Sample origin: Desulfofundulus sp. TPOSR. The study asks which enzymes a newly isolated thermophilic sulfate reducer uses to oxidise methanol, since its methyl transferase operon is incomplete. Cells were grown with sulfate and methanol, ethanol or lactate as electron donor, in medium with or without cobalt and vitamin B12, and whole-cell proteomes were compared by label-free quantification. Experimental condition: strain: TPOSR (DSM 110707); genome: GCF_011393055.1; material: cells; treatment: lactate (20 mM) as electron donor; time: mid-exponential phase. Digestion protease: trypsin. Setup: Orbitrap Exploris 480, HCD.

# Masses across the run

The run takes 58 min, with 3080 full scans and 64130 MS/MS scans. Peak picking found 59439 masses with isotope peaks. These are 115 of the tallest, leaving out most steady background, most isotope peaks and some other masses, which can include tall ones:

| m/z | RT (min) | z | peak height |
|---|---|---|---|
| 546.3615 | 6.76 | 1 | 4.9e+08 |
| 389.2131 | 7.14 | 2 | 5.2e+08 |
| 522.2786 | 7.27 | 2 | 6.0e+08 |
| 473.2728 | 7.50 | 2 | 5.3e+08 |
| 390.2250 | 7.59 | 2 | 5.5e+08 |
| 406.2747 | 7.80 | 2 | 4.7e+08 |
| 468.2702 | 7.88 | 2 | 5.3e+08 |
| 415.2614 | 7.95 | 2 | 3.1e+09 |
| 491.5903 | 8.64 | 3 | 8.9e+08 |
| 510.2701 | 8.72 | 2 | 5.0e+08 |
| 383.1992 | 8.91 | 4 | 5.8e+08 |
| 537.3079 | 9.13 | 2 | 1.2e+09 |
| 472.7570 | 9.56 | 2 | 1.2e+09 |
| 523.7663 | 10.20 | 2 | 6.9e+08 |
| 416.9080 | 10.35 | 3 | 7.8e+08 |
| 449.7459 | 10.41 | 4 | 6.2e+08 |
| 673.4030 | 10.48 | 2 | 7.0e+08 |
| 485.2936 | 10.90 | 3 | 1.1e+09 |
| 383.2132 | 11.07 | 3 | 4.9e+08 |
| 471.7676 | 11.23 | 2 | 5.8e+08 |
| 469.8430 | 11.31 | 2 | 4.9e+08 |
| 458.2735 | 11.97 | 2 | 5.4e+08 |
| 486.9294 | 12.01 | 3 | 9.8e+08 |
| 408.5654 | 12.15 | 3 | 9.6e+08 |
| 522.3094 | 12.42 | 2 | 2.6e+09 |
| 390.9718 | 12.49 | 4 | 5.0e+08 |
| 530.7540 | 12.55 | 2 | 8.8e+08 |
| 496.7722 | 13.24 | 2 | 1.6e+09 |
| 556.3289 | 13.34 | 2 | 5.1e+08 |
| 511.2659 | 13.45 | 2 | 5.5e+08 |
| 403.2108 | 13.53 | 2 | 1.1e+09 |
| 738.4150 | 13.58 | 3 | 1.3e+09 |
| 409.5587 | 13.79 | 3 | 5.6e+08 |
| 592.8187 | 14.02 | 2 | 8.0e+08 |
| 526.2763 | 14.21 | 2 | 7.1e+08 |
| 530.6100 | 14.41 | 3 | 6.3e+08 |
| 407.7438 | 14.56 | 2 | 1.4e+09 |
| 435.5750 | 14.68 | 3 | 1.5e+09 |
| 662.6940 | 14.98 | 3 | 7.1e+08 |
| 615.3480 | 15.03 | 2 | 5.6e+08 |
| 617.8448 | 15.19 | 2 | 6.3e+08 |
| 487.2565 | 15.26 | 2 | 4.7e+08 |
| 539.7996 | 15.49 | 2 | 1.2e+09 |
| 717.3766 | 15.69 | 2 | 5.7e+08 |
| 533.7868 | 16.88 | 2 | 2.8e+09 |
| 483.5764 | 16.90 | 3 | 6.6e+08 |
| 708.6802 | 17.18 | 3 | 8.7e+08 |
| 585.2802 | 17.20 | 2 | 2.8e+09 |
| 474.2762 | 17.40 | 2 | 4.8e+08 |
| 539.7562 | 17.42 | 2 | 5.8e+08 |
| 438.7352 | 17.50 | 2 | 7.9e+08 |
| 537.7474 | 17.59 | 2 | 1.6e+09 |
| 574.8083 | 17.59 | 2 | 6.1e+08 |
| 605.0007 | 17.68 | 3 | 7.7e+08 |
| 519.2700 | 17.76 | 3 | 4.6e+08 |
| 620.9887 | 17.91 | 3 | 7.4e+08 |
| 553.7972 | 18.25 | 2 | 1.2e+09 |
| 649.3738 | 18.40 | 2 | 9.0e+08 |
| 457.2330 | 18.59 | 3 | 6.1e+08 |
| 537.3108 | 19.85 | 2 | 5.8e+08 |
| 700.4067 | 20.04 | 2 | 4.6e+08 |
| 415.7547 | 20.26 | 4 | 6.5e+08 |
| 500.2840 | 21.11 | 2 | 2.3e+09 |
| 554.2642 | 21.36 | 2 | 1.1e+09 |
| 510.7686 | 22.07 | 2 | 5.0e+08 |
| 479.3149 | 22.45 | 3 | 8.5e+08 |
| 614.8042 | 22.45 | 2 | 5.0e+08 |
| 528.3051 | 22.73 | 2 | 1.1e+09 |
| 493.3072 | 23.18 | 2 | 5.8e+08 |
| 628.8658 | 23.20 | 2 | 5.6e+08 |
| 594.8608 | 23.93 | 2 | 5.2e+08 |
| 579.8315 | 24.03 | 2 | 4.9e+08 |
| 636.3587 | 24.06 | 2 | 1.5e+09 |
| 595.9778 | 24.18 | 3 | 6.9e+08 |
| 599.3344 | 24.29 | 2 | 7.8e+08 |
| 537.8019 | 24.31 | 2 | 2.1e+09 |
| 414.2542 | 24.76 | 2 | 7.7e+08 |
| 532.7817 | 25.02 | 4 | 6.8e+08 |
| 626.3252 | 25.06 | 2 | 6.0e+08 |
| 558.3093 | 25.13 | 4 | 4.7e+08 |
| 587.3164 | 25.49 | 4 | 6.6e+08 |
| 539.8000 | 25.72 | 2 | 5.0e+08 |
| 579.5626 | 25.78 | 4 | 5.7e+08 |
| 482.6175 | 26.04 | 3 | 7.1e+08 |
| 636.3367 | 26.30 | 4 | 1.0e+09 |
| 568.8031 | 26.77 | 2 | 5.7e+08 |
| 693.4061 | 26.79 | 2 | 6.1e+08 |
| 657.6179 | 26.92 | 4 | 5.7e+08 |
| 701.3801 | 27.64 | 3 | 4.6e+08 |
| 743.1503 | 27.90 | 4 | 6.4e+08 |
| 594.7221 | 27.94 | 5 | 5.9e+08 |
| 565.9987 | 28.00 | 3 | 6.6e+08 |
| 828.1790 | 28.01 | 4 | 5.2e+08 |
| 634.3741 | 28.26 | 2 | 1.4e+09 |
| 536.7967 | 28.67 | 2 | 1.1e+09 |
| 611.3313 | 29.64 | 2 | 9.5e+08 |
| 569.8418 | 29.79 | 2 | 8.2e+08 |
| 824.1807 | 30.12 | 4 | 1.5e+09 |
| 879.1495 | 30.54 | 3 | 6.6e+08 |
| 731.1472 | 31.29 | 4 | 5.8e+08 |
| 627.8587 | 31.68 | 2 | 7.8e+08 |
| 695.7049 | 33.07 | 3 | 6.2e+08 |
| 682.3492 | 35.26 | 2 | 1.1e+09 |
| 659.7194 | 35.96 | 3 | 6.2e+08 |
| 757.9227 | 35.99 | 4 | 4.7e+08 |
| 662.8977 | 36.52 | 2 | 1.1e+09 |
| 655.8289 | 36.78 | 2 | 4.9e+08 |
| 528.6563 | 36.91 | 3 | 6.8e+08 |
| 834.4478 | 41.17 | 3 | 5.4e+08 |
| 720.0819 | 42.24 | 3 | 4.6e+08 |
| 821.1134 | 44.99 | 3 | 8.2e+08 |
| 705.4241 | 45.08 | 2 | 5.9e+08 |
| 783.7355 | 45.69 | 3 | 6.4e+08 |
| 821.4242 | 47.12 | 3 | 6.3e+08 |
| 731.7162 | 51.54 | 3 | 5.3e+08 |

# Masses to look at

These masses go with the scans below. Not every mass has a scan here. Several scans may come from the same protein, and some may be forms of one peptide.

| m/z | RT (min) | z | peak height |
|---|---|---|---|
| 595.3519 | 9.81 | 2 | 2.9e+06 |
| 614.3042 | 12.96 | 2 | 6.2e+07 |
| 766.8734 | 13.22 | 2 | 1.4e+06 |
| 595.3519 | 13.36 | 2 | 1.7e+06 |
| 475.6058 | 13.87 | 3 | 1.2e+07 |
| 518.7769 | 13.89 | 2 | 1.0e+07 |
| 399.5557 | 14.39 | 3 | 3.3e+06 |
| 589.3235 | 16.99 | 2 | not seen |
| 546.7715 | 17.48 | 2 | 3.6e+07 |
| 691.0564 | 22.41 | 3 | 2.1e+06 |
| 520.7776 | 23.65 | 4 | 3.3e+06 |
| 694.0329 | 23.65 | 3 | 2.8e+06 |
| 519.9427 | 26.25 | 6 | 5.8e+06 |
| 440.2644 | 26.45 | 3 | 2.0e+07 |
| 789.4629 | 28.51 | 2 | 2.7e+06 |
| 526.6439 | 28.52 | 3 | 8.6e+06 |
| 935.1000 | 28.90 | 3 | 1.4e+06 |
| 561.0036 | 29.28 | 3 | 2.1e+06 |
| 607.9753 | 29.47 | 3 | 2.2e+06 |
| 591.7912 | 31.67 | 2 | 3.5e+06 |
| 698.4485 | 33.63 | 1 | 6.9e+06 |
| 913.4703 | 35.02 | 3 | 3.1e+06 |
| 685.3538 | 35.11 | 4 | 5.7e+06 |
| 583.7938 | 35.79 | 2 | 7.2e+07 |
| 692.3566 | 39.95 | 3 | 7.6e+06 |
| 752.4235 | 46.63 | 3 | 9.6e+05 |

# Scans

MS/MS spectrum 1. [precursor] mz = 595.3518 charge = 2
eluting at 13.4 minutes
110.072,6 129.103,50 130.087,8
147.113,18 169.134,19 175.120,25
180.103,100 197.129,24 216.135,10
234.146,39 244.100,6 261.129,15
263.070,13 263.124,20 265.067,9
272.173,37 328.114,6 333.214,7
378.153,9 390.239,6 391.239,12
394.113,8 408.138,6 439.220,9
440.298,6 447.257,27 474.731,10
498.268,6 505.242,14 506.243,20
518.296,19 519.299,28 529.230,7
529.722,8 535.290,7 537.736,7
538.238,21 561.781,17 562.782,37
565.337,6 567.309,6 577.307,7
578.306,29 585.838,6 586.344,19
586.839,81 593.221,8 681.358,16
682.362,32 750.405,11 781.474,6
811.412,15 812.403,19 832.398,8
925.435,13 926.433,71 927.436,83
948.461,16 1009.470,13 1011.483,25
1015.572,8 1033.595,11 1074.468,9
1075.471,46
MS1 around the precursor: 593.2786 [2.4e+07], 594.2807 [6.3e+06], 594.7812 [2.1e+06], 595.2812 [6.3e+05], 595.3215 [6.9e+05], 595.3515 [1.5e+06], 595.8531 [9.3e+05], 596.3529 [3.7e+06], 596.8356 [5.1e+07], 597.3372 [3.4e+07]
Ions assigned:
- y1 +R, 175.120
- y6, 750.405
- y9 +GIL, 1033.595
- b4, 440.298
- p-H2O 2+, 586.344
- p-NH3 2+, 586.839
- immonium H, 110.072
Top hit: RGILPLNHNR (moderate, 65%); RGLLPLNHNR (very low, 25%)

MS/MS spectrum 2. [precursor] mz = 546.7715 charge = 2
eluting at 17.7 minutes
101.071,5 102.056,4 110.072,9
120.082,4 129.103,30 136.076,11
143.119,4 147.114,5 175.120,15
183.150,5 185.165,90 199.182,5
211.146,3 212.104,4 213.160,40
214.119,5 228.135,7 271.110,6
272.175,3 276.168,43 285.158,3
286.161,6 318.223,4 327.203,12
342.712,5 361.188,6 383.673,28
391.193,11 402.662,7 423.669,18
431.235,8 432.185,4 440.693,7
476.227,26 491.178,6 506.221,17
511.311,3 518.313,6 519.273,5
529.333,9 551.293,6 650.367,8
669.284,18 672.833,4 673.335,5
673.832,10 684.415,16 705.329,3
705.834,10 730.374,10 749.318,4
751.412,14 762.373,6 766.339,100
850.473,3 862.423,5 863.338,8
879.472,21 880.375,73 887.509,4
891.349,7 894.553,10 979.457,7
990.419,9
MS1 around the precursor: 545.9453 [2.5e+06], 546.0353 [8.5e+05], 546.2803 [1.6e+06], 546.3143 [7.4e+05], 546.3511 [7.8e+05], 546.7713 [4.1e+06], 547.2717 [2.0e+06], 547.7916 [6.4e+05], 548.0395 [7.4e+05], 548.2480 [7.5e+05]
Ions assigned:
- y1 +R, 175.120
- y2 +T, 276.168
- y3 +D, 391.193
- y4 +D, 506.221
- y5 +Y, 669.284
- y6 +P, 766.339
- y6 2+, 383.673
- y7 +N, 880.375
- y7 2+, 440.693
- y8 +V, 979.457
- b2 +LV, 213.160
- b3 +N, 327.203
- y6-NH3, 749.318
- y7-NH3 2+, 432.185
- a2, 185.165
- int. NP, 212.104
- int. VN, 214.119
- int. PYDD, 491.178
- immonium Y, 136.076
Top hit: LVNPYDDTR (very high, 99%)

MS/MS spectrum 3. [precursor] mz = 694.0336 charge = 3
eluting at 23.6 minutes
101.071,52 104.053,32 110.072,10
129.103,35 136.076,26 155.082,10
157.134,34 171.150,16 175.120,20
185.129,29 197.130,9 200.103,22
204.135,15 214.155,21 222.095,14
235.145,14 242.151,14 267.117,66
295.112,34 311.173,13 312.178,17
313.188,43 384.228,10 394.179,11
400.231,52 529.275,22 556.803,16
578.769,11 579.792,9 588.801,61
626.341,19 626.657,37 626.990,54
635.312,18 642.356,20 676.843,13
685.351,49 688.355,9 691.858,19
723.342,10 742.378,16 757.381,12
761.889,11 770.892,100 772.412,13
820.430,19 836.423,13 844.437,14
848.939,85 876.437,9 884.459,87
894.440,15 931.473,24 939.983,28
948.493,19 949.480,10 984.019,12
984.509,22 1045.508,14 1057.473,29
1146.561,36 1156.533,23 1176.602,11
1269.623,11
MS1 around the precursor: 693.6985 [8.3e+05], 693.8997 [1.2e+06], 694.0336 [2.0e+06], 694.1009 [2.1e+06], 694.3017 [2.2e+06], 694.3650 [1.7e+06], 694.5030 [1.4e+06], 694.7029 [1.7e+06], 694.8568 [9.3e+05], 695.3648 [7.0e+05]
Ions assigned:
- y1 +R, 175.120
- y2 +H, 312.178
- y5 +GEK, 626.341
- y8 +M[Oxidation]HM[Oxidation], 1057.473
- y9 +V, 1156.533
- y9 2+, 578.769
- y10 +L, 1269.623
- y10 2+, 635.312
- y11 2+ +L, 691.858
- y12 2+ +T, 742.378
- y13 2+ +G, 770.892
- y14 2+ +V, 820.430
- y15 2+ +G, 848.939
- y16 2+ +A, 884.459
- y17 2+ +Q, 948.493
- y18 2+ +A, 984.019
- b2 +LA, 185.129
- b3 +Q, 313.188
- b4 +A, 384.228
- y13-H2O 2+, 761.889
- y17-NH3 2+, 939.983
- b17-NH3 2+, 876.437
- a2, 157.134
- p-NH3 3+, 688.355
- int. AQ, 200.103
- immonium Q, 101.071
- immonium M, 104.053
- immonium H, 110.072
Top hit: LAQAGVGTLLVM[Oxidation]HM[Oxidation]GEKHR (very high, 98%)

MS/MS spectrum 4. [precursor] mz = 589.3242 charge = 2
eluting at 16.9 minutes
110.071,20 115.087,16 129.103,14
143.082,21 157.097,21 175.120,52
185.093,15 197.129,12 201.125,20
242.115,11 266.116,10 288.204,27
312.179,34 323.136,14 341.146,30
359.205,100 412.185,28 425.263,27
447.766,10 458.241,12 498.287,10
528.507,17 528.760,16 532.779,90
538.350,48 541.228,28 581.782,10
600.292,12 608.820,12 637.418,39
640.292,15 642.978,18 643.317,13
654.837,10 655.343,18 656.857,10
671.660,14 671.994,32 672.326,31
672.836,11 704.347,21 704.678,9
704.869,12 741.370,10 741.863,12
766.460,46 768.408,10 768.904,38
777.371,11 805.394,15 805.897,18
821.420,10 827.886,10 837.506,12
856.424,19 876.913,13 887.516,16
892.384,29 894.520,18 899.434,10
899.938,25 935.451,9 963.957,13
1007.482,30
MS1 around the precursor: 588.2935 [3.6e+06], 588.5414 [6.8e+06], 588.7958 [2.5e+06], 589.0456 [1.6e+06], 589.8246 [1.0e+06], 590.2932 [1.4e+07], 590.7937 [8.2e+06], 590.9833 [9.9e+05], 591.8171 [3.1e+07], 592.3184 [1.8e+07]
Ions assigned:
- y1 +R, 175.120
- y2 +H, 312.179
- y3 +I, 425.263
- y4 +L, 538.350
- y5 +V, 637.418
- y6 +E, 766.460
- y7 +A, 837.506
- y8 +G, 894.520
- y8 2+, 447.766
- y9 2+ +T, 498.287
- b4, 341.146
- b5 +A, 412.185
- b6 +E, 541.228
- b7 +V, 640.292
- b3-H2O, 266.116
- b4-H2O, 323.136
- immonium H, 110.071
Top hit: E[Dehydrated]ATGAEVLIHR (moderate, 80%); EAT[Dehydrated]GAEVLIHR (very low, 5%)

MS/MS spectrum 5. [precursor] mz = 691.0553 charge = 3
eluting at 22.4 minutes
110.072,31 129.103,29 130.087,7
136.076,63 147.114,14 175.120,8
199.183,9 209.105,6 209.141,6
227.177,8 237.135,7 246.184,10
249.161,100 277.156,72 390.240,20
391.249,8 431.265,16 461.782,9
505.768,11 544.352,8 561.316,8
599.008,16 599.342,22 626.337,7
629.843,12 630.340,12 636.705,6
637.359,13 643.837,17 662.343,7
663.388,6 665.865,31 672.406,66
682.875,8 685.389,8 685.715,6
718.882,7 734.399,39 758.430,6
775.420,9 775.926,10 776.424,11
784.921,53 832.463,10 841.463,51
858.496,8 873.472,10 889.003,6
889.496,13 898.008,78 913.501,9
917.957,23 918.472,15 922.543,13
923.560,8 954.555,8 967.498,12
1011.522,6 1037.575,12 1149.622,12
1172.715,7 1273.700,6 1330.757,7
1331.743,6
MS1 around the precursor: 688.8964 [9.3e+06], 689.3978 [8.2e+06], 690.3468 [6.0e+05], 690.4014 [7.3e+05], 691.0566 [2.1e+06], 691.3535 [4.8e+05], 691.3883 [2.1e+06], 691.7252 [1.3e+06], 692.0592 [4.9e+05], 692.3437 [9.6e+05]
Ions assigned:
- y1 +K, 147.114
- y2 +V, 246.184
- y4 +GQ, 431.265
- y5 +L, 544.352
- y7 +GA, 672.406
- y9 +HI, 922.543
- y9 2+, 461.782
- y10 +D, 1037.575
- y12 +HV, 1273.700
- y12 2+, 637.359
- y13 +G, 1330.757
- y13 2+, 665.865
- y14 2+ +H, 734.399
- y15 2+ +T, 784.921
- y16 2+ +L, 841.463
- y16 3+, 561.316
- y17 2+ +I, 898.008
- y17 3+, 599.008
- y18 2+ +I, 954.555
- y18 3+, 636.705
- b2 +YI, 277.156
- b3 +I, 390.240
- b10, 1149.622
- b11 2+ +H, 643.837
- b17 2+, 913.501
- y1-H2O, 129.103
- y1-NH3, 130.087
- y15-H2O 2+, 775.926
- y15-NH3 2+, 776.424
- y16-H2O 2+, 832.463
- y17-H2O 2+, 889.003
- y17-NH3 2+, 889.496
- a2, 249.161
- p-NH3 3+, 685.389
- int. II-CO, 199.183
- int. HV-CO, 209.141
- int. II, 227.177
- int. HV, 237.135
- immonium H, 110.072
- immonium Y, 136.076
- y17 3+ iso1, 599.342
Top hit: YIILTHGHVDHIGALGQVK (very high, 99%)

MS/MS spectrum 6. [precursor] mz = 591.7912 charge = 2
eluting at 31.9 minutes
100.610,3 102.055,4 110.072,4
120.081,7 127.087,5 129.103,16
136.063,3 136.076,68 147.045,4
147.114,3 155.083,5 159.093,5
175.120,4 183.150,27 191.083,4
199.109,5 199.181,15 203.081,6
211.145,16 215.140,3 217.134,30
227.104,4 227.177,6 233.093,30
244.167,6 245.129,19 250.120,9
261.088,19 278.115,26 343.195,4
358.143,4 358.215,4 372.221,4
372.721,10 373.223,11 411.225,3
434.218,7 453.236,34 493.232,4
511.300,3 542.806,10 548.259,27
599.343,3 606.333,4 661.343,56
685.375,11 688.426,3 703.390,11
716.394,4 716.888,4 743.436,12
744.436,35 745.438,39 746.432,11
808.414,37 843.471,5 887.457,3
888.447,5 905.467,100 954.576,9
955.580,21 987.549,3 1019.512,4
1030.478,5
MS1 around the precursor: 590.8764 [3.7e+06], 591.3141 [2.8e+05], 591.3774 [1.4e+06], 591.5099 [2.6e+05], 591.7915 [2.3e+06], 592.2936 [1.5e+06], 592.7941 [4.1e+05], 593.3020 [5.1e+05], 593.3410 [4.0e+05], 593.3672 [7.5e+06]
Ions assigned:
- y3 +GRW[Oxidation], 434.218
- y4 +N, 548.259
- y5 +L, 661.343
- y6 +F, 808.414
- y7 +P, 905.467
- y7 2+, 453.236
- y8 +N, 1019.512
- b2 +YN, 278.115
- y1-H2O, 203.081
- y7-NH3, 888.447
- b2-NH3, 261.088
- b3-NH3, 358.143
- a2, 250.120
- int. PF-CO, 217.134
- int. PF, 245.129
- int. PFL, 358.215
- immonium F, 120.081
- immonium Y, 136.076
- immonium W, 159.093
Top hit: YNPFLNGRW[Oxidation] (moderate, 75%)

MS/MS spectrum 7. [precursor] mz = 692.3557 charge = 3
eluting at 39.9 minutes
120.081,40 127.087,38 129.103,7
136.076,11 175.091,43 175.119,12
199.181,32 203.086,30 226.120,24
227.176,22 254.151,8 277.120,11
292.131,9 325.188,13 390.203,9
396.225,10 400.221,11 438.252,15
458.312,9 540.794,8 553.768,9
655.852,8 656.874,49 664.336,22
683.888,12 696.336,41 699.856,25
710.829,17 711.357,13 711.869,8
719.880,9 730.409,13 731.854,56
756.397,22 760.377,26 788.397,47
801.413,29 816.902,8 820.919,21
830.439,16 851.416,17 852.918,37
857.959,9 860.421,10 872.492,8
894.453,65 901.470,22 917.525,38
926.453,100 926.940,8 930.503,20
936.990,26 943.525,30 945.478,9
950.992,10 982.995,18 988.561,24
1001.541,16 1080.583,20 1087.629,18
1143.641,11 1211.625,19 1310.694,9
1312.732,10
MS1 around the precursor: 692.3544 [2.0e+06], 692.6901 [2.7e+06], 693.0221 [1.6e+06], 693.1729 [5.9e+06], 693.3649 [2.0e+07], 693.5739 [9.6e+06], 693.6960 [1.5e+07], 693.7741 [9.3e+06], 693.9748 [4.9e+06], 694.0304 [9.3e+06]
Ions assigned:
- y1 +R, 175.119
- y4 +VLA, 458.312
- y7 +QED, 830.439
- y8 +L, 943.525
- y9 +H, 1080.583
- y9 2+, 540.794
- y10 +M, 1211.625
- y11 +V, 1310.694
- y11 2+, 655.852
- y12 2+ +Q, 719.880
- y13 2+ +Y, 801.413
- y14 2+ +L, 857.959
- y15 2+ +S, 901.470
- y16 2+ +A, 936.990
- b2 +AM, 203.086
- a2, 175.091
- immonium Y, 136.076
Top hit: AMASLYQVMHLQEDVLAR (very high, 99%)

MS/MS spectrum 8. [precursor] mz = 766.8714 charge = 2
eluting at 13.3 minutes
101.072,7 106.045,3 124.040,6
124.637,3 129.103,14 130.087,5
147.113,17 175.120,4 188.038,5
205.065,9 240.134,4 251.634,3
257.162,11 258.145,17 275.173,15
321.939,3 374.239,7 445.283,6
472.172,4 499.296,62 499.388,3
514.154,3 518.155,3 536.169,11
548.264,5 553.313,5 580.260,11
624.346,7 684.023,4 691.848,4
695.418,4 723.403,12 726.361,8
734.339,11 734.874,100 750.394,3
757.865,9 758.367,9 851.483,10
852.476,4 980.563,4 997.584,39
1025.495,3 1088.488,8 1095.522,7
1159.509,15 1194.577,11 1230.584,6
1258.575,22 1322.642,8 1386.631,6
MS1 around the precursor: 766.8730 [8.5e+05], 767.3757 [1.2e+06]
Ions assigned:
- y1 +K, 147.113
- y2 +Q, 275.173
- y3 +V, 374.239
- y4 +A, 445.283
- y9, 997.584
- y9 2+, 499.296
- b2 +GM[Oxidation], 205.065
- b5 +ESD, 536.169
- b10, 1088.488
- b11 +A, 1159.509
- b11 2+, 580.260
- b12 +V, 1258.575
- b13 +Q, 1386.631
- y1-H2O, 129.103
- y1-NH3, 130.087
- y2-H2O, 257.162
- y2-NH3, 258.145
- y9-NH3, 980.563
- b5-CH4SO, 472.172
- b5-H2O, 518.155
- b12-CH4SO, 1194.577
- b13-CH4SO, 1322.642
- a12, 1230.584
- p-CH4SO 2+, 734.874
- p-H2O 2+, 757.865
- p-NH3 2+, 758.367
- int. PRGLE, 553.313
- int. PRGLEA, 624.346
- immonium Q, 101.072
Top hit: GM[Oxidation]ESDPRGLEAVQK (high, 90%)

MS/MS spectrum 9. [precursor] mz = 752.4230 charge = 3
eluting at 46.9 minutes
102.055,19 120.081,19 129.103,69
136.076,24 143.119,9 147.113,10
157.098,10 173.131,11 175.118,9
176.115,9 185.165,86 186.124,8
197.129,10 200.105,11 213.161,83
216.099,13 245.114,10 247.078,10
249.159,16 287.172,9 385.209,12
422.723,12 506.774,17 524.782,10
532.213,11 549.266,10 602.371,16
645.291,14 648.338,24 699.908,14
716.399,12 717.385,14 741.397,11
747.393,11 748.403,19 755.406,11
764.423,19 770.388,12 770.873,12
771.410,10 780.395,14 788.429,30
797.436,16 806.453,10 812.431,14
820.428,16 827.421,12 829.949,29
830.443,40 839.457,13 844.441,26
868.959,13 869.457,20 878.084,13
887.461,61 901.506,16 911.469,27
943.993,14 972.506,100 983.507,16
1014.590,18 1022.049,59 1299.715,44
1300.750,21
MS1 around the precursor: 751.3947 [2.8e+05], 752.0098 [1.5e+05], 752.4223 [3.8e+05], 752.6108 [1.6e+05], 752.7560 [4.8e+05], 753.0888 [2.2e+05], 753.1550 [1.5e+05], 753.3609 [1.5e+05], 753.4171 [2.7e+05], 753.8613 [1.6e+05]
Ions assigned:
- y1 +K, 147.113
- y5, 602.371
- y6 +D, 717.385
- y7 +A, 788.429
- y8 +L, 901.506
- y9 +L, 1014.590
- y12 +GEV, 1299.715
- y13 2+ +V, 699.908
- y14 2+ +E, 764.423
- y15 2+ +M, 829.949
- y16 2+ +D, 887.461
- y17 2+ +I, 943.993
- y18 2+ +G, 972.506
- y19 2+ +V, 1022.049
- b2 +VL, 213.161
- y1-H2O, 129.103
- y7-NH3, 771.410
- y14-H2O 2+, 755.406
- a2, 185.165
- int. VG, 157.098
- int. DM, 247.078
- int. VGID, 385.209
- immonium E, 102.055
- y15 2+ iso1, 830.443
Top hit: VLVGIDMEVGEVLLADRLGEK (high, 90%)

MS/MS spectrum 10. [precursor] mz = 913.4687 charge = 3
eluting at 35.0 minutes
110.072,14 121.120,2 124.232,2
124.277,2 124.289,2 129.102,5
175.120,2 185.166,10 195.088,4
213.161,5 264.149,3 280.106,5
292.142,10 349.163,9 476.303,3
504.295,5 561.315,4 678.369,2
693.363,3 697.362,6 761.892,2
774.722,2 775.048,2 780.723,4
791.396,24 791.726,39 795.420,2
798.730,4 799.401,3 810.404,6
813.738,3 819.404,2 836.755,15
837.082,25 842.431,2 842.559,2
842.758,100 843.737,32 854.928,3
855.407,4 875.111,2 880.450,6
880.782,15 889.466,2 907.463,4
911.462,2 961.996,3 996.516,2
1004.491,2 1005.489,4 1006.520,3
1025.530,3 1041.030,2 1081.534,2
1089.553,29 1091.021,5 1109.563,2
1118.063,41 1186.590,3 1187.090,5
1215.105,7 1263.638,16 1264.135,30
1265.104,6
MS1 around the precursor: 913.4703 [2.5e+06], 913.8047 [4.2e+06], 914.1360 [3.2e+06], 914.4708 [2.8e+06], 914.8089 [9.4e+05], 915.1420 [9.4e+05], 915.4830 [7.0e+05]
Ions assigned:
- y7, 889.466
- y11 2+, 697.362
- y12 2+ +E, 761.892
- y14 2+ +GE, 854.928
- y15 2+ +I, 911.462
- y16 2+ +T, 961.996
- y17 2+ +S, 1005.489
- y18 2+ +A, 1041.030
- y19 2+ +P, 1089.553
- y20 2+ +G, 1118.063
- y21 2+ +H, 1186.590
- y22 2+ +G, 1215.105
- y22 3+, 810.404
- y23 2+ +P, 1263.638
- y23 3+, 842.758
- y24 3+ +L, 880.450
- b2 +VL, 213.161
- b5 +PGH, 504.295
- b6 +G, 561.315
- y17-H2O 2+, 996.516
- y20-NH3 2+, 1109.563
- a2, 185.166
- a5, 476.303
- p-H2O 3+, 907.463
- int. PGH, 292.142
- int. PGHG, 349.163
- immonium H, 110.072
- y24 3+ iso1, 880.782
- y21 2+ iso1, 1187.090
- y23 2+ iso1, 1264.135
Top hit: VLPGHGPASTIGEEARYNPFLNGRW (very high, 99%)

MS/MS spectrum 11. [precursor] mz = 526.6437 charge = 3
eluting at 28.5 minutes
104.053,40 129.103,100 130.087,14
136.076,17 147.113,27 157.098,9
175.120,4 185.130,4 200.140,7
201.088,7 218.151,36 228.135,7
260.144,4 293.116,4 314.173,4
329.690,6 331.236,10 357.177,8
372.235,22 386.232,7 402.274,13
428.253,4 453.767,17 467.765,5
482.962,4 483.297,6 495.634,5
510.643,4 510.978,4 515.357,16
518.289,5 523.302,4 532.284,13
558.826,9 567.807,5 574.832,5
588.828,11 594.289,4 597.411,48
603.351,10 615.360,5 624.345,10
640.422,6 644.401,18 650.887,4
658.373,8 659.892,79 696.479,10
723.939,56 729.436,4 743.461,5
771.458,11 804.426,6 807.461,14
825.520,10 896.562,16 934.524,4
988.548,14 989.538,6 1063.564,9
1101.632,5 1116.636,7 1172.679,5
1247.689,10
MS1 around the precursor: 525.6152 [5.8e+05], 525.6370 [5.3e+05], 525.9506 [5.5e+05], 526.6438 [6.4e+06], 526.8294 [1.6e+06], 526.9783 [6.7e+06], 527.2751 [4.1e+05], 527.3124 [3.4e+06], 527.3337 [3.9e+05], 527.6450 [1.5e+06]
Ions assigned:
- y1 +K, 147.113
- y2 +A, 218.151
- y3 +I, 331.236
- y4 +A, 402.274
- y5 +L, 515.357
- y6 +E, 644.401
- y7 +Y, 807.461
- y10 2+ +REI, 603.351
- y11 2+ +I, 659.892
- y12 2+ +K, 723.939
- y12 3+, 482.962
- b2 +MK, 260.144
- b5 +IRE, 658.373
- b5 2+, 329.690
- b6 +I, 771.458
- b6 2+, 386.232
- b7 +Y, 934.524
- b7 2+, 467.765
- b8 +E, 1063.564
- b8 2+, 532.284
- b9 2+ +L, 588.828
- b10 +A, 1247.689
- b10 2+, 624.345
- y1-H2O, 129.103
- y1-NH3, 130.087
- y2-H2O, 200.140
- y11-H2O 2+, 650.887
- a6, 743.461
- int. LA, 185.130
- int. YE, 293.116
- int. ELA, 314.173
- immonium M, 104.053
- immonium Y, 136.076
- y12 3+ iso1, 483.297
Top hit: MKIREIYELAIAK (very high, 99%)

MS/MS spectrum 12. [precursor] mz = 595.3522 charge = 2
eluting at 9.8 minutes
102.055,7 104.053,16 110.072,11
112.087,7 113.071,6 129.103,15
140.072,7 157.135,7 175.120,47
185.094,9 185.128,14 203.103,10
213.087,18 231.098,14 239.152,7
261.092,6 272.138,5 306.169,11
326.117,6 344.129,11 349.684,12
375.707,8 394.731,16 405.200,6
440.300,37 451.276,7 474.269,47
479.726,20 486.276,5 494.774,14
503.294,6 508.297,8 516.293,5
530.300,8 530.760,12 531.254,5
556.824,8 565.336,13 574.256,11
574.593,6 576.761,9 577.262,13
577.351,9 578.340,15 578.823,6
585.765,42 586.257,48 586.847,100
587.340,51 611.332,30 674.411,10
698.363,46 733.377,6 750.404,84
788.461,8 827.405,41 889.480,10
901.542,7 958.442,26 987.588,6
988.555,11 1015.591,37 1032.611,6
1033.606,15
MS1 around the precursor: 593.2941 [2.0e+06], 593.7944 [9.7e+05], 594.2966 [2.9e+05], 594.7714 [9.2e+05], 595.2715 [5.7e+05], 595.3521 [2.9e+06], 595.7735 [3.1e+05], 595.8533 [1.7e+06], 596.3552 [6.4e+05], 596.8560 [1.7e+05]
Ions assigned:
- y1 +R, 175.120
- y6, 750.404
- y6 2+, 375.707
- y9 +GIL, 1033.606
- b4, 440.300
- b8, 901.542
- b8 2+, 451.276
- b9 +N, 1015.591
- b9 2+, 508.297
- y2-NH3, 272.138
- y6-NH3, 733.377
- a9, 987.588
- p-NH3 2+, 586.847
- immonium H, 110.072
- immonium R-NH3, 112.087
Top hit: RGILPLNHNR (low, 60%); RGLLPLNHNR (very low, 25%)
Looks chimeric with: ETMESHGIER, charge 2, m/z 594.77; its peaks: b2 231.098, y4 474.269, y5 611.332, y6 698.363, y7 827.405, y8 958.442

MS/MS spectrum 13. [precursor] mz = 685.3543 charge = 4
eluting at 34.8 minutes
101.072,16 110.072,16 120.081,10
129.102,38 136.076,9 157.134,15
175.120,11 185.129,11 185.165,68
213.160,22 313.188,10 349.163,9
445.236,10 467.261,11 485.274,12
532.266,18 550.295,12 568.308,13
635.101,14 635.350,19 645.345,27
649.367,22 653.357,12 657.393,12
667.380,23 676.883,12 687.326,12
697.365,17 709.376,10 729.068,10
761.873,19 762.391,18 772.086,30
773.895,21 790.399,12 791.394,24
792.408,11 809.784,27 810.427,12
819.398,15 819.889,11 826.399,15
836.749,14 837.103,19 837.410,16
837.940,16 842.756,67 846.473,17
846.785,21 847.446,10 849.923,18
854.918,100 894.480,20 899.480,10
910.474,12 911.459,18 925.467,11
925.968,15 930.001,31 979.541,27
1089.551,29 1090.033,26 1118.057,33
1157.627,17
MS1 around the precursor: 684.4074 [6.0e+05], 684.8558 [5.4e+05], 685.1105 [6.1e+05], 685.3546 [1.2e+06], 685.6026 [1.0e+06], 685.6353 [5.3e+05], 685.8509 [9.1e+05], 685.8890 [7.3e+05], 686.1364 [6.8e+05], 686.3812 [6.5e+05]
The same neutral mass as scan 10, in a different charge state and at about the same time. Recurring here: scan 10's b2, y11 2+, y14 2+, y15 2+, y19 2+, y20 2+ and y23 3+.
Ions assigned:
- y4, 532.266
- y5 +L, 645.345
- y6 +F, 792.408
- y7 2+ +P, 445.236
- y11 2+, 697.365
- y12 2+ +E, 761.873
- y13 2+ +E, 826.399
- y14 2+ +G, 854.918
- y15 2+ +I, 911.459
- y19 2+, 1089.551
- y20 2+ +G, 1118.057
- y21 3+ +H, 791.394
- y23 3+ +PG, 842.756
- b2 +VL, 213.160
- b18 2+, 925.467
- b10-H2O, 899.480
- a2, 185.165
- int. PGHG, 349.163
- immonium H, 110.072
- immonium F, 120.081
- immonium Y, 136.076
- b18 2+ iso1, 925.968
Top hit: VLPGHGPASTIGEEARYNPFLNGRW (very high, 99%)

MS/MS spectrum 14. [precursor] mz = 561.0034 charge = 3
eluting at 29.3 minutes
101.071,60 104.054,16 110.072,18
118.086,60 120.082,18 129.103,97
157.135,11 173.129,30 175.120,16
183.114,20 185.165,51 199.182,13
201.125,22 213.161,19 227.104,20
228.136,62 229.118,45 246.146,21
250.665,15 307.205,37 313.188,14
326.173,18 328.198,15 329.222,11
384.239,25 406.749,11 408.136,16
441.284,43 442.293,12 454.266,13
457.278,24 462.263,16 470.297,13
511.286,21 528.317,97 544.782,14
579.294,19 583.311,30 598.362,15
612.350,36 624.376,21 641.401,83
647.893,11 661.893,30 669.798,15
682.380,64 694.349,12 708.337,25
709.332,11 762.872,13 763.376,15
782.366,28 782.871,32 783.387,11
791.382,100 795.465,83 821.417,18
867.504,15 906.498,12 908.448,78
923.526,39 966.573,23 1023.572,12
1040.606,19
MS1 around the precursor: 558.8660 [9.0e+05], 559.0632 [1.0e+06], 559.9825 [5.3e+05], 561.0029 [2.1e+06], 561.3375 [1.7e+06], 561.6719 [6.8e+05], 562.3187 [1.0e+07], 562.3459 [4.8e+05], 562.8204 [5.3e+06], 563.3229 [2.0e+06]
Ions assigned:
- y1 +V, 118.086
- y2 +Q, 246.146
- y9, 1040.606
- b2 +SL, 201.125
- b3 +K, 329.222
- b4 +Q, 457.278
- b5 +A, 528.317
- b6 +I, 641.401
- b8 +PE, 867.504
- y2-H2O, 228.136
- y2-NH3, 229.118
- y9-NH3, 1023.572
- b2-H2O, 183.114
- b5-NH3, 511.286
- b6-NH3, 624.376
- a2, 173.129
- int. QAI, 313.188
- int. KQA, 328.198
- int. LKQA, 441.284
- int. IKEV, 470.297
- immonium Q, 101.071
Top hit: SLKQAIPEIKEVVQV (very high, 99%)

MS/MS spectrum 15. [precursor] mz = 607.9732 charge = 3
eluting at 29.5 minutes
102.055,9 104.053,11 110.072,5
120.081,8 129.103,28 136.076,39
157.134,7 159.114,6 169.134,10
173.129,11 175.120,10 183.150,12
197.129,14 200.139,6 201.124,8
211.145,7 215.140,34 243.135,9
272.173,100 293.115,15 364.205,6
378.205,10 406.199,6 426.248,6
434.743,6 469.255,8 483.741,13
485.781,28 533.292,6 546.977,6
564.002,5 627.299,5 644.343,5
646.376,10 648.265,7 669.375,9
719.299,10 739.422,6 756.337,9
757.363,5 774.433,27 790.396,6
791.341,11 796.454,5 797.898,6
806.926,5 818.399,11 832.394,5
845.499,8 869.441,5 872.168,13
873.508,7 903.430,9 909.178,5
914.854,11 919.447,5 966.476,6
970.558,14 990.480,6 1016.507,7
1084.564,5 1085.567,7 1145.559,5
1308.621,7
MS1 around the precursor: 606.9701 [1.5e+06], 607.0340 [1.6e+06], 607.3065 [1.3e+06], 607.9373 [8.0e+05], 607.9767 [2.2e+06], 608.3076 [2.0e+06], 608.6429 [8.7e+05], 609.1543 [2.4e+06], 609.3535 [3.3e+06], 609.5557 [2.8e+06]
Ions assigned:
- y1 +R, 175.120
- y2 +P, 272.173
- y7, 791.341
- y8 +K, 919.447
- y9 +A, 990.480
- y12 2+ +LAI, 644.343
- y14 2+ +YE, 790.396
- b2 +EI, 243.135
- b3 +Y, 406.199
- a1, 102.055
- a2, 215.140
- a3, 378.205
- immonium M, 104.053
- immonium Y, 136.076
Top hit: EIYELAIAKGMESDPR (very high, 99%)

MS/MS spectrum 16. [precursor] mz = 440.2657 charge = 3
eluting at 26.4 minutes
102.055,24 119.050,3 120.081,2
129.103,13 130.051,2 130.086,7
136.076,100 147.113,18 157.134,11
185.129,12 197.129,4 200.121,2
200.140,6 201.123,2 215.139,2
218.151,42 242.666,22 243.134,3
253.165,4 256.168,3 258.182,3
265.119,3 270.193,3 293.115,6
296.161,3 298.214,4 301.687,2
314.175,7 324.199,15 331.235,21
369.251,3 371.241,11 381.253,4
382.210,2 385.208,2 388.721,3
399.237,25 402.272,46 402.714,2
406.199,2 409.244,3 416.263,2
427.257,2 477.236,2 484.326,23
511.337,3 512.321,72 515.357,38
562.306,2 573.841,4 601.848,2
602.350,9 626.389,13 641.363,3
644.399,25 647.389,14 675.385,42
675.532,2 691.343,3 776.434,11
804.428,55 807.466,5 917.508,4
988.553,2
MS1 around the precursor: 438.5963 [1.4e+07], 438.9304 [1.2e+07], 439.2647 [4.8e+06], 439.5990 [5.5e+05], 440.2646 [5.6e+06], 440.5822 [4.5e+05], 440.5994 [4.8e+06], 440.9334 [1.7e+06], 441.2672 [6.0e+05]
Against scan 11, the neutral mass is about 259.13 Da lighter. The peaks in common include that scan's y1, y2, y3, y4, y5, y6 and y7. Moved by the same mass, divided by the ion's charge: scan 11's b5 to 399.237 (b3 here), b5 2+ to 200.121 (b3 2+ here), b6 to 512.321 (b4 here), b7 to 675.385 (b5 here), b8 to 804.428 (b6 here).
Ions assigned:
- y1 +K, 147.113
- y2 +A, 218.151
- y3 +I, 331.235
- y4 +A, 402.272
- y5 +L, 515.357
- y5 2+, 258.182
- y6 +E, 644.399
- y7 +Y, 807.466
- b2 +IR, 270.193
- b3 +E, 399.237
- b3 2+, 200.121
- b4 +I, 512.321
- b5 +Y, 675.385
- b6 +E, 804.428
- b6 2+, 402.714
- b7 +L, 917.508
- b8 +A, 988.553
- y1-H2O, 129.103
- y1-NH3, 130.086
- y2-H2O, 200.140
- y2-NH3, 201.123
- y6-H2O, 626.389
- b2-NH3, 253.165
- b3-NH3, 382.210
- a3, 371.241
- a4, 484.326
- a5, 647.389
- a6, 776.434
- int. LA-CO, 157.134
- int. LA, 185.129
- int. EI-CO, 215.139
- int. EI, 243.134
- int. AIA, 256.168
- int. YE-CO, 265.119
- int. YE, 293.115
- int. ELA-H2O, 296.161
- int. LAI, 298.214
- int. ELA, 314.175
- int. LAIA, 369.251
- int. EIY, 406.199
- int. ELAI, 427.257
- int. YELA, 477.236
- immonium E, 102.055
- immonium Y, 136.076
Top hit: IREIYELAIAK (very high, 99%)

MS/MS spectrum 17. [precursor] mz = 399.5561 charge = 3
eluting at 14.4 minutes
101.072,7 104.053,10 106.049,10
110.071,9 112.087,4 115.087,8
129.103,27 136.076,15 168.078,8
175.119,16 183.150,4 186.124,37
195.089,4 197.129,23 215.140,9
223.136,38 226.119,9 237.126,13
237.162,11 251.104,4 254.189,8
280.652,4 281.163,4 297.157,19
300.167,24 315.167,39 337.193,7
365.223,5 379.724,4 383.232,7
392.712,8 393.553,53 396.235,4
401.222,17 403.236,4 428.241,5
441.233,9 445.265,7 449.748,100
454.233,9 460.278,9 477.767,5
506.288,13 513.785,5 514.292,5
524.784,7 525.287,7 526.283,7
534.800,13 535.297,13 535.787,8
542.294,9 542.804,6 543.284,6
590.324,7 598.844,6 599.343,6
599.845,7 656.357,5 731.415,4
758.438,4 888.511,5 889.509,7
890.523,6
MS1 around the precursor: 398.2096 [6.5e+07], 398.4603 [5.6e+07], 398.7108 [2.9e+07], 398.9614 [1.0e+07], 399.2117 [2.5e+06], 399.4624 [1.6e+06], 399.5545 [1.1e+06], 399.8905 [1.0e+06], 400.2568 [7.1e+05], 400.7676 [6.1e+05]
Ions assigned:
- y1 +R, 175.119
- y3 +NR, 445.265
- y3 2+, 223.136
- y4 2+ +N[Deamidated], 280.652
- y5 2+ +I, 337.193
- y6 2+ +Q, 401.222
- y7 2+ +P, 449.748
- y7 3+, 300.167
- y8 2+ +L, 506.288
- y9 2+ +G, 534.800
- y3-NH3, 428.241
- y5-NH3, 656.357
- y6-NH3 2+, 392.712
- y7-NH3 2+, 441.233
- y9-NH3 2+, 526.283
- b2-H2O, 168.078
- b3-H2O, 281.163
- a1, 101.072
- p-H2O 3+, 393.553
- int. PQ, 226.119
- int. PQIN[Deamidated], 454.233
- immonium R-NH3, 112.087
- y9 2+ iso1, 535.297
Top hit: QGLPQIN[Deamidated]NRR (very high, 99%)

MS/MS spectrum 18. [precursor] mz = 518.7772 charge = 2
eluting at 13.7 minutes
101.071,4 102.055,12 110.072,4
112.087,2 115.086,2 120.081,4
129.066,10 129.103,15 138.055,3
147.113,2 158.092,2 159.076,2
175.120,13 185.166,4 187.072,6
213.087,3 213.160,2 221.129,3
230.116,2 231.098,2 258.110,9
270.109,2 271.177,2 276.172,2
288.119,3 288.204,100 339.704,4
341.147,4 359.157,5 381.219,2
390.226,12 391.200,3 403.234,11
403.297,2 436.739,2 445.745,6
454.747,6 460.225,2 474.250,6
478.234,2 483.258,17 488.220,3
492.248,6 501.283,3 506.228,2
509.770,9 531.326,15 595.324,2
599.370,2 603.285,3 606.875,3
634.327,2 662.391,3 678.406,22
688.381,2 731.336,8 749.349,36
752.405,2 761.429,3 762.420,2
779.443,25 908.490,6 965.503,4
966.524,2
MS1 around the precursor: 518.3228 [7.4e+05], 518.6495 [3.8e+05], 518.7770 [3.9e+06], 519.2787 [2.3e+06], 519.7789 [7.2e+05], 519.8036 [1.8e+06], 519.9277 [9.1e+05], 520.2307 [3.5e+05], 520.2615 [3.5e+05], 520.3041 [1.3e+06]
Ions assigned:
- y1 +R, 175.120
- y2 +I, 288.204
- y3 +D, 403.234
- y4 +K, 531.326
- y5 +F, 678.406
- y5 2+, 339.704
- y8 +AES, 965.503
- y8 2+, 483.258
- b4, 359.157
- b5 +F, 506.228
- b6 +K, 634.327
- b7 +D, 749.349
- y1-NH3, 158.092
- y2-NH3, 271.177
- y8-H2O 2+, 474.250
- b4-H2O, 341.147
- b5-H2O, 488.220
- b7-H2O, 731.336
- a2, 115.086
- a5, 478.234
- p-H2O 2+, 509.770
- int. AES-H2O, 270.109
- int. FK, 276.172
- int. AES, 288.119
- int. FKD, 391.200
- int. ESFK, 492.248
- immonium E, 102.055
- immonium R-NH3, 112.087
- immonium F, 120.081
Top hit: AAESFKDIR (very high, 99%)

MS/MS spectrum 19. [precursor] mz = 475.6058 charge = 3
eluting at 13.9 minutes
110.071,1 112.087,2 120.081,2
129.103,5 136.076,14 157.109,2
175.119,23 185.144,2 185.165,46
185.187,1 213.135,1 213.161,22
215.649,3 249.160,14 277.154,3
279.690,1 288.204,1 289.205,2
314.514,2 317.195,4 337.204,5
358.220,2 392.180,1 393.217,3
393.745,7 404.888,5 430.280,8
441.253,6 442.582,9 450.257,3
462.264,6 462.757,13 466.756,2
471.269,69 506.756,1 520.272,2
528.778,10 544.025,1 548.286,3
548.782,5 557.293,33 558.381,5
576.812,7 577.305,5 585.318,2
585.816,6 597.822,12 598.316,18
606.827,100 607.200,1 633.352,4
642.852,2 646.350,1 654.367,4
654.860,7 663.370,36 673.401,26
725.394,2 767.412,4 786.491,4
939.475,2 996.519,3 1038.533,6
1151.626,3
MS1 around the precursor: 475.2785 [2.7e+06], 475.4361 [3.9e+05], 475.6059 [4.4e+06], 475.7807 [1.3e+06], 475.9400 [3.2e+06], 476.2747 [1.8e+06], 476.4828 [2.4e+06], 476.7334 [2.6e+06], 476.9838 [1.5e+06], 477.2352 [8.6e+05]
Ions assigned:
- y1 +R, 175.119
- y3 2+ +VR, 215.649
- y5 2+ +RE, 358.220
- y7 2+ +PE, 471.269
- y8 2+ +D, 528.778
- y9 2+ +G, 557.293
- y10 2+ +V, 606.827
- y10 3+, 404.888
- y11 2+ +L, 663.370
- y11 3+, 442.582
- b2 +VL, 213.161
- y1-H2O, 157.109
- y7-H2O 2+, 462.264
- y7-NH3 2+, 462.757
- y8-NH3 2+, 520.272
- y9-H2O 2+, 548.286
- y9-NH3 2+, 548.782
- y10-H2O 2+, 597.822
- y10-NH3 2+, 598.316
- y11-H2O 2+, 654.367
- y11-NH3 2+, 654.860
- a2, 185.165
- immonium R-NH3, 112.087
Top hit: VLVGDPEREVRR (very high, 99%)

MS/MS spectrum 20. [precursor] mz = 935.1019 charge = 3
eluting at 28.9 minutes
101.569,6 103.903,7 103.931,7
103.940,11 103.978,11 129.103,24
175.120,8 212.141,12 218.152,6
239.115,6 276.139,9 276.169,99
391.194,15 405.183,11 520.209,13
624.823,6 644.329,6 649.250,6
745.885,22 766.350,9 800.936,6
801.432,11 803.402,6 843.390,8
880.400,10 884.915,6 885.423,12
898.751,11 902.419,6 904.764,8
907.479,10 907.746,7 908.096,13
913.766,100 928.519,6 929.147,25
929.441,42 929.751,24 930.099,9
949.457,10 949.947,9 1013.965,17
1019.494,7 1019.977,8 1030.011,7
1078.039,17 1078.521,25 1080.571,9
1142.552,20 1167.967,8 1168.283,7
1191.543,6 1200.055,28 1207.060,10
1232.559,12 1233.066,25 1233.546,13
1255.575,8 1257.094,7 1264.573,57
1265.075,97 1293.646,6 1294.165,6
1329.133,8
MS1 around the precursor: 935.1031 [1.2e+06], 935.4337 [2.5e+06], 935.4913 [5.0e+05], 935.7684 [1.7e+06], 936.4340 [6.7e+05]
Relative to scan 2, this peptide measures about 1710.76 Da heavier. The peaks in common include that scan's y1, y2, y3 and y6.
Ions assigned:
- y1 +R, 175.120
- y2 +T, 276.169
- y3 +D, 391.194
- y6 +PYD, 766.350
- y7 +N, 880.400
- y10 2+ +RLV, 624.823
- y12 2+ +LE, 745.885
- y13 2+ +D, 803.402
- y14 2+ +Y, 884.915
- y15 2+ +E, 949.457
- y16 2+ +E, 1013.965
- y17 2+ +K, 1078.039
- y18 2+ +E, 1142.552
- y20 3+ +DE, 843.390
- b2 +M[Oxidation]K, 276.139
- b4 +DE, 520.209
- b5 +E, 649.250
- b16 2+, 1019.494
- b19 2+ +PYD, 1207.060
- b20 2+ +D, 1264.573
- b2-CH4SO, 212.141
- b20-H2O 2+, 1255.575
- p-CH4SO 3+, 913.766
- p-NH3 3+, 929.441
- y14 2+ iso1, 885.423
- b20 2+ iso1, 1265.075
Top hit: M[Oxidation]KDEEKEEYDLERLVNPYDDTR (very high, 98%)

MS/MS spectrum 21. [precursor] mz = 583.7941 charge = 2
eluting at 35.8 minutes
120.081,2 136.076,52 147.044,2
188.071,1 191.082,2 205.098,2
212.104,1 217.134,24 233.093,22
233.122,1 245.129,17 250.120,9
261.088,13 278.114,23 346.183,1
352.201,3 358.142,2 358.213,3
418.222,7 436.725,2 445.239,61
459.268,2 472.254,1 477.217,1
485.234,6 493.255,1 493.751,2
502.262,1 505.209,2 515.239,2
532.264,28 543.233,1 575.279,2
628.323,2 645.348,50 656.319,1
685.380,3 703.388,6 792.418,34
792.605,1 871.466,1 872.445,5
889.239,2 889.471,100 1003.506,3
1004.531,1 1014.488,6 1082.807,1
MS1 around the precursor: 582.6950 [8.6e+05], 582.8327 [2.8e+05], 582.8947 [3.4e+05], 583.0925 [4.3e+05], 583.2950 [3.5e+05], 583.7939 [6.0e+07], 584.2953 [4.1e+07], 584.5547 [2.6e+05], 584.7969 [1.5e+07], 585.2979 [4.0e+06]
Compared with scan 13, the neutral mass is about 1571.81 Da lighter. The peaks in common include that scan's y4, y5, y6 and y7 2+.
Ions assigned:
- y1 +W, 205.098
- y3 +GR, 418.222
- y4 +N, 532.264
- y5 +L, 645.348
- y6 +F, 792.418
- y7 +P, 889.471
- y7 2+, 445.239
- y8 +N, 1003.506
- y8 2+, 502.262
- b2 +YN, 278.114
- y4-NH3, 515.239
- y5-NH3, 628.323
- y7-NH3, 872.445
- y7-NH3 2+, 436.725
- y8-NH3 2+, 493.751
- b2-NH3, 261.088
- b3-NH3, 358.142
- b4-NH3, 505.209
- a2, 250.120
- p-NH3 2+, 575.279
- int. NP, 212.104
- int. PF-CO, 217.134
- int. PF, 245.129
- int. PFL, 358.213
- int. NPFL, 472.254
- int. PFLNGR, 685.380
- immonium F, 120.081
- immonium Y, 136.076
Top hit: YNPFLNGRW (very high, 99%)

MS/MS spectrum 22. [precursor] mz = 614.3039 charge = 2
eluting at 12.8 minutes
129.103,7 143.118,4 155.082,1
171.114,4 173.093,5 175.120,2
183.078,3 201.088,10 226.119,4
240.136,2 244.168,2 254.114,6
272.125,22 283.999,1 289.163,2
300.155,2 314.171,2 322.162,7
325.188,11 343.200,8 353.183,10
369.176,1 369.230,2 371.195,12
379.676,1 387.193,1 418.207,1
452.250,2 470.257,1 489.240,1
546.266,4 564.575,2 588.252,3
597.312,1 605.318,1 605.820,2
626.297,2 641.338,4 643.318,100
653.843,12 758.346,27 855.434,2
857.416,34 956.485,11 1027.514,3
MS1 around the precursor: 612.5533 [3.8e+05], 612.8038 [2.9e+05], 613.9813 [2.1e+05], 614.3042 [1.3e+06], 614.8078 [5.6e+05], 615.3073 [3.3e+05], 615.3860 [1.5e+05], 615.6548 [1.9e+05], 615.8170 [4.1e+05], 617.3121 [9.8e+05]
Ions assigned:
- y1 +R, 175.120
- y3 +GG, 289.163
- y4 +E, 418.207
- y5 +A, 489.240
- y6 +G, 546.266
- y7 +P, 643.318
- y7 2+, 322.162
- y8 +D, 758.346
- y8 2+, 379.676
- y9 +V, 857.416
- y10 +V, 956.485
- y11 +A, 1027.514
- b2 +EA, 201.088
- b3 +A, 272.125
- b4 +V, 371.195
- b5 +V, 470.257
- y7-NH3, 626.297
- b2-H2O, 183.078
- b3-H2O, 254.114
- b4-H2O, 353.183
- b5-H2O, 452.250
- a2, 173.093
- a4, 343.200
- int. AV-CO, 143.118
- int. PG, 155.082
- int. AV, 171.114
- int. PGA, 226.119
- int. VVD, 314.171
- int. VDPG, 369.176
Top hit: EAAVVDPGAEGGR (very high, 99%)

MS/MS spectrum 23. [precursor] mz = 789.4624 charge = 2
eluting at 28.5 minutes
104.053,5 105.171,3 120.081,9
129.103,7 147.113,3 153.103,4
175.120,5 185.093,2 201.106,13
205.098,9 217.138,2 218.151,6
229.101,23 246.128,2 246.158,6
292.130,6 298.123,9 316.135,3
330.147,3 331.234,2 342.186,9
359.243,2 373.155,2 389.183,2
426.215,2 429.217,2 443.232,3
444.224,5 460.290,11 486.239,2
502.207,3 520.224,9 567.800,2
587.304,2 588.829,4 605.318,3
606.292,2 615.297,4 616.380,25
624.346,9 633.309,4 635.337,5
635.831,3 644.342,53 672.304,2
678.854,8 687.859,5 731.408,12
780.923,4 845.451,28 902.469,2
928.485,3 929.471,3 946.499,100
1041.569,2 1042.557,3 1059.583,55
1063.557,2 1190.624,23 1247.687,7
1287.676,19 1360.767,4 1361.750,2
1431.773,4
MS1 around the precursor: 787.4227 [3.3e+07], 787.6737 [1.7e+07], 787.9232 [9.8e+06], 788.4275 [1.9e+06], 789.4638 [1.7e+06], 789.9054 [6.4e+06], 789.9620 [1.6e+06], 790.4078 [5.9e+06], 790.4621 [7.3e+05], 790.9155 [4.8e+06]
Same neutral mass as scan 11, at another charge and at about the same time. Recurring here: that scan's b8, b9 2+, b10, b10 2+, y1, y2 and y3.
Ions assigned:
- y1 +K, 147.113
- y2 +A, 218.151
- y3 +I, 331.234
- b8, 1063.557
- b9 2+ +L, 588.829
- b10 +A, 1247.687
- b10 2+, 624.346
- b11 +I, 1360.767
- y1-H2O, 129.103
- immonium M, 104.053
Top hit: MKIREIYELAIAK (high, 90%)
Looks chimeric with: FGSPMITNDGVTIAR, charge 2, m/z 789.91; its peaks: y1 175.120, b2 205.098, y2 246.158, b3 292.130, y3 359.243, b4 389.183, y4 460.290, b5 520.224, y6 616.380, b6 633.309, y7 731.408, y8 845.451, y9 946.499, y10 1059.583, y11 1190.624, y12 1287.676

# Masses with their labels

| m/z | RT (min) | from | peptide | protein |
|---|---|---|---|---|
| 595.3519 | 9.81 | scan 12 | RGILPLNHNR (I or L uncertain) | Putative GTP cyclohydrolase 1 type 2, NIF3 family (A0A1M6F5F7) |
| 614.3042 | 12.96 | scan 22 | EAAVVDPGAEGGR | Glyoxylase, beta-lactamase superfamily II (A0A1M6IEQ9) |
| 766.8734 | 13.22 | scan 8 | GM[Oxidation]ESDPRGLEAVQK | Putative GTP cyclohydrolase 1 type 2, NIF3 family (A0A1M6F5F7) |
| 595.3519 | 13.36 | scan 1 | RGILPLNHNR (I or L uncertain) | Putative GTP cyclohydrolase 1 type 2, NIF3 family (A0A1M6F5F7) |
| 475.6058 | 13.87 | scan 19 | VLVGDPEREVRR | a variant or close relative of Putative GTP cyclohydrolase 1 type 2, NIF3 family (A0A1M6F5F7) |
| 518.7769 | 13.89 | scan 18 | AAESFKDIR | S-layer homology domain-containing protein (A0A1M6KQ64) |
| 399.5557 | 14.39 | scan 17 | QGLPQIN[Deamidated]NRR | S-layer homology domain-containing protein (A0A1M6KQ64) |
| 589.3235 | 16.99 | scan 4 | E[Dehydrated]ATGAEVLIHR (site uncertain) | Glyoxylase, beta-lactamase superfamily II (A0A1M6IEQ9) |
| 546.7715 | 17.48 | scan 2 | LVNPYDDTR | Putative GTP cyclohydrolase 1 type 2, NIF3 family (A0A1M6F5F7) |
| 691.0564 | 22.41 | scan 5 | YIILTHGHVDHIGALGQVK | Glyoxylase, beta-lactamase superfamily II (A0A1M6IEQ9) |
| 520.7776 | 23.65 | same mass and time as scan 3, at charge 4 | LAQAGVGTLLVM[Oxidation]HM[Oxidation]GEKHR | Putative GTP cyclohydrolase 1 type 2, NIF3 family (A0A1M6F5F7) |
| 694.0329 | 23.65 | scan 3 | LAQAGVGTLLVM[Oxidation]HM[Oxidation]GEKHR | Putative GTP cyclohydrolase 1 type 2, NIF3 family (A0A1M6F5F7) |
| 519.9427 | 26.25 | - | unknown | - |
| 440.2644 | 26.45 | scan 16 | IREIYELAIAK | Putative GTP cyclohydrolase 1 type 2, NIF3 family (A0A1M6F5F7) |
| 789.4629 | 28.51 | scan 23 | MKIREIYELAIAK | Putative GTP cyclohydrolase 1 type 2, NIF3 family (A0A1M6F5F7) |
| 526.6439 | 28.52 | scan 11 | MKIREIYELAIAK | Putative GTP cyclohydrolase 1 type 2, NIF3 family (A0A1M6F5F7) |
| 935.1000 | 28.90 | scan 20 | M[Oxidation]KDEEKEEYDLERLVNPYDDTR | Putative GTP cyclohydrolase 1 type 2, NIF3 family (A0A1M6F5F7) |
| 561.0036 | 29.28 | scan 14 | SLKQAIPEIKEVVQV | NifU family protein (A0A6N7ISP7) |
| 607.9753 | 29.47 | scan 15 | EIYELAIAKGMESDPR | Putative GTP cyclohydrolase 1 type 2, NIF3 family (A0A1M6F5F7) |
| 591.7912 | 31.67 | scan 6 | YNPFLNGRW[Oxidation] (uncertain) | Glyoxylase, beta-lactamase superfamily II (A0A1M6IEQ9), if the peptide is right |
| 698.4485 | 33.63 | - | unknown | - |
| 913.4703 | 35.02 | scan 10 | VLPGHGPASTIGEEARYNPFLNGRW | Glyoxylase, beta-lactamase superfamily II (A0A1M6IEQ9) |
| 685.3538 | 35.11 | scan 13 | VLPGHGPASTIGEEARYNPFLNGRW | Glyoxylase, beta-lactamase superfamily II (A0A1M6IEQ9) |
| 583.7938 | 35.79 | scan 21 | YNPFLNGRW | Glyoxylase, beta-lactamase superfamily II (A0A1M6IEQ9) |
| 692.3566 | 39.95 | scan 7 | AMASLYQVMHLQEDVLAR | Putative GTP cyclohydrolase 1 type 2, NIF3 family (A0A1M6F5F7) |
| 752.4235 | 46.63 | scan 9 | VLVGIDMEVGEVLLADRLGEK | Putative GTP cyclohydrolase 1 type 2, NIF3 family (A0A1M6F5F7) |

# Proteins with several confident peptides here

- Scans 1, 2, 3, 7, 8, 9, 11, 12, 15, 16, 19, 20 and 23: 11 peptides of Putative GTP cyclohydrolase 1 type 2, NIF3 family (SAMN02745219_01371, A0A1M6F5F7, Desulfofundulus thermosubterraneus) or of its close relatives.
- Scans 4, 5, 10, 13, 21 and 22: 5 peptides of Glyoxylase, beta-lactamase superfamily II (SAMN02745219_02307, A0A1M6IEQ9, Desulfofundulus thermosubterraneus). These scans cover residues 25-37, 51-80 and 185-209 of its 209 residues. Scan 6 may belong here too.
- Scans 17 and 18: 2 peptides of S-layer homology domain-containing protein (SAMN02745219_02941, A0A1M6KQ64, Desulfofundulus thermosubterraneus). These scans cover residues 30-38 and 121-130 of its 657 residues.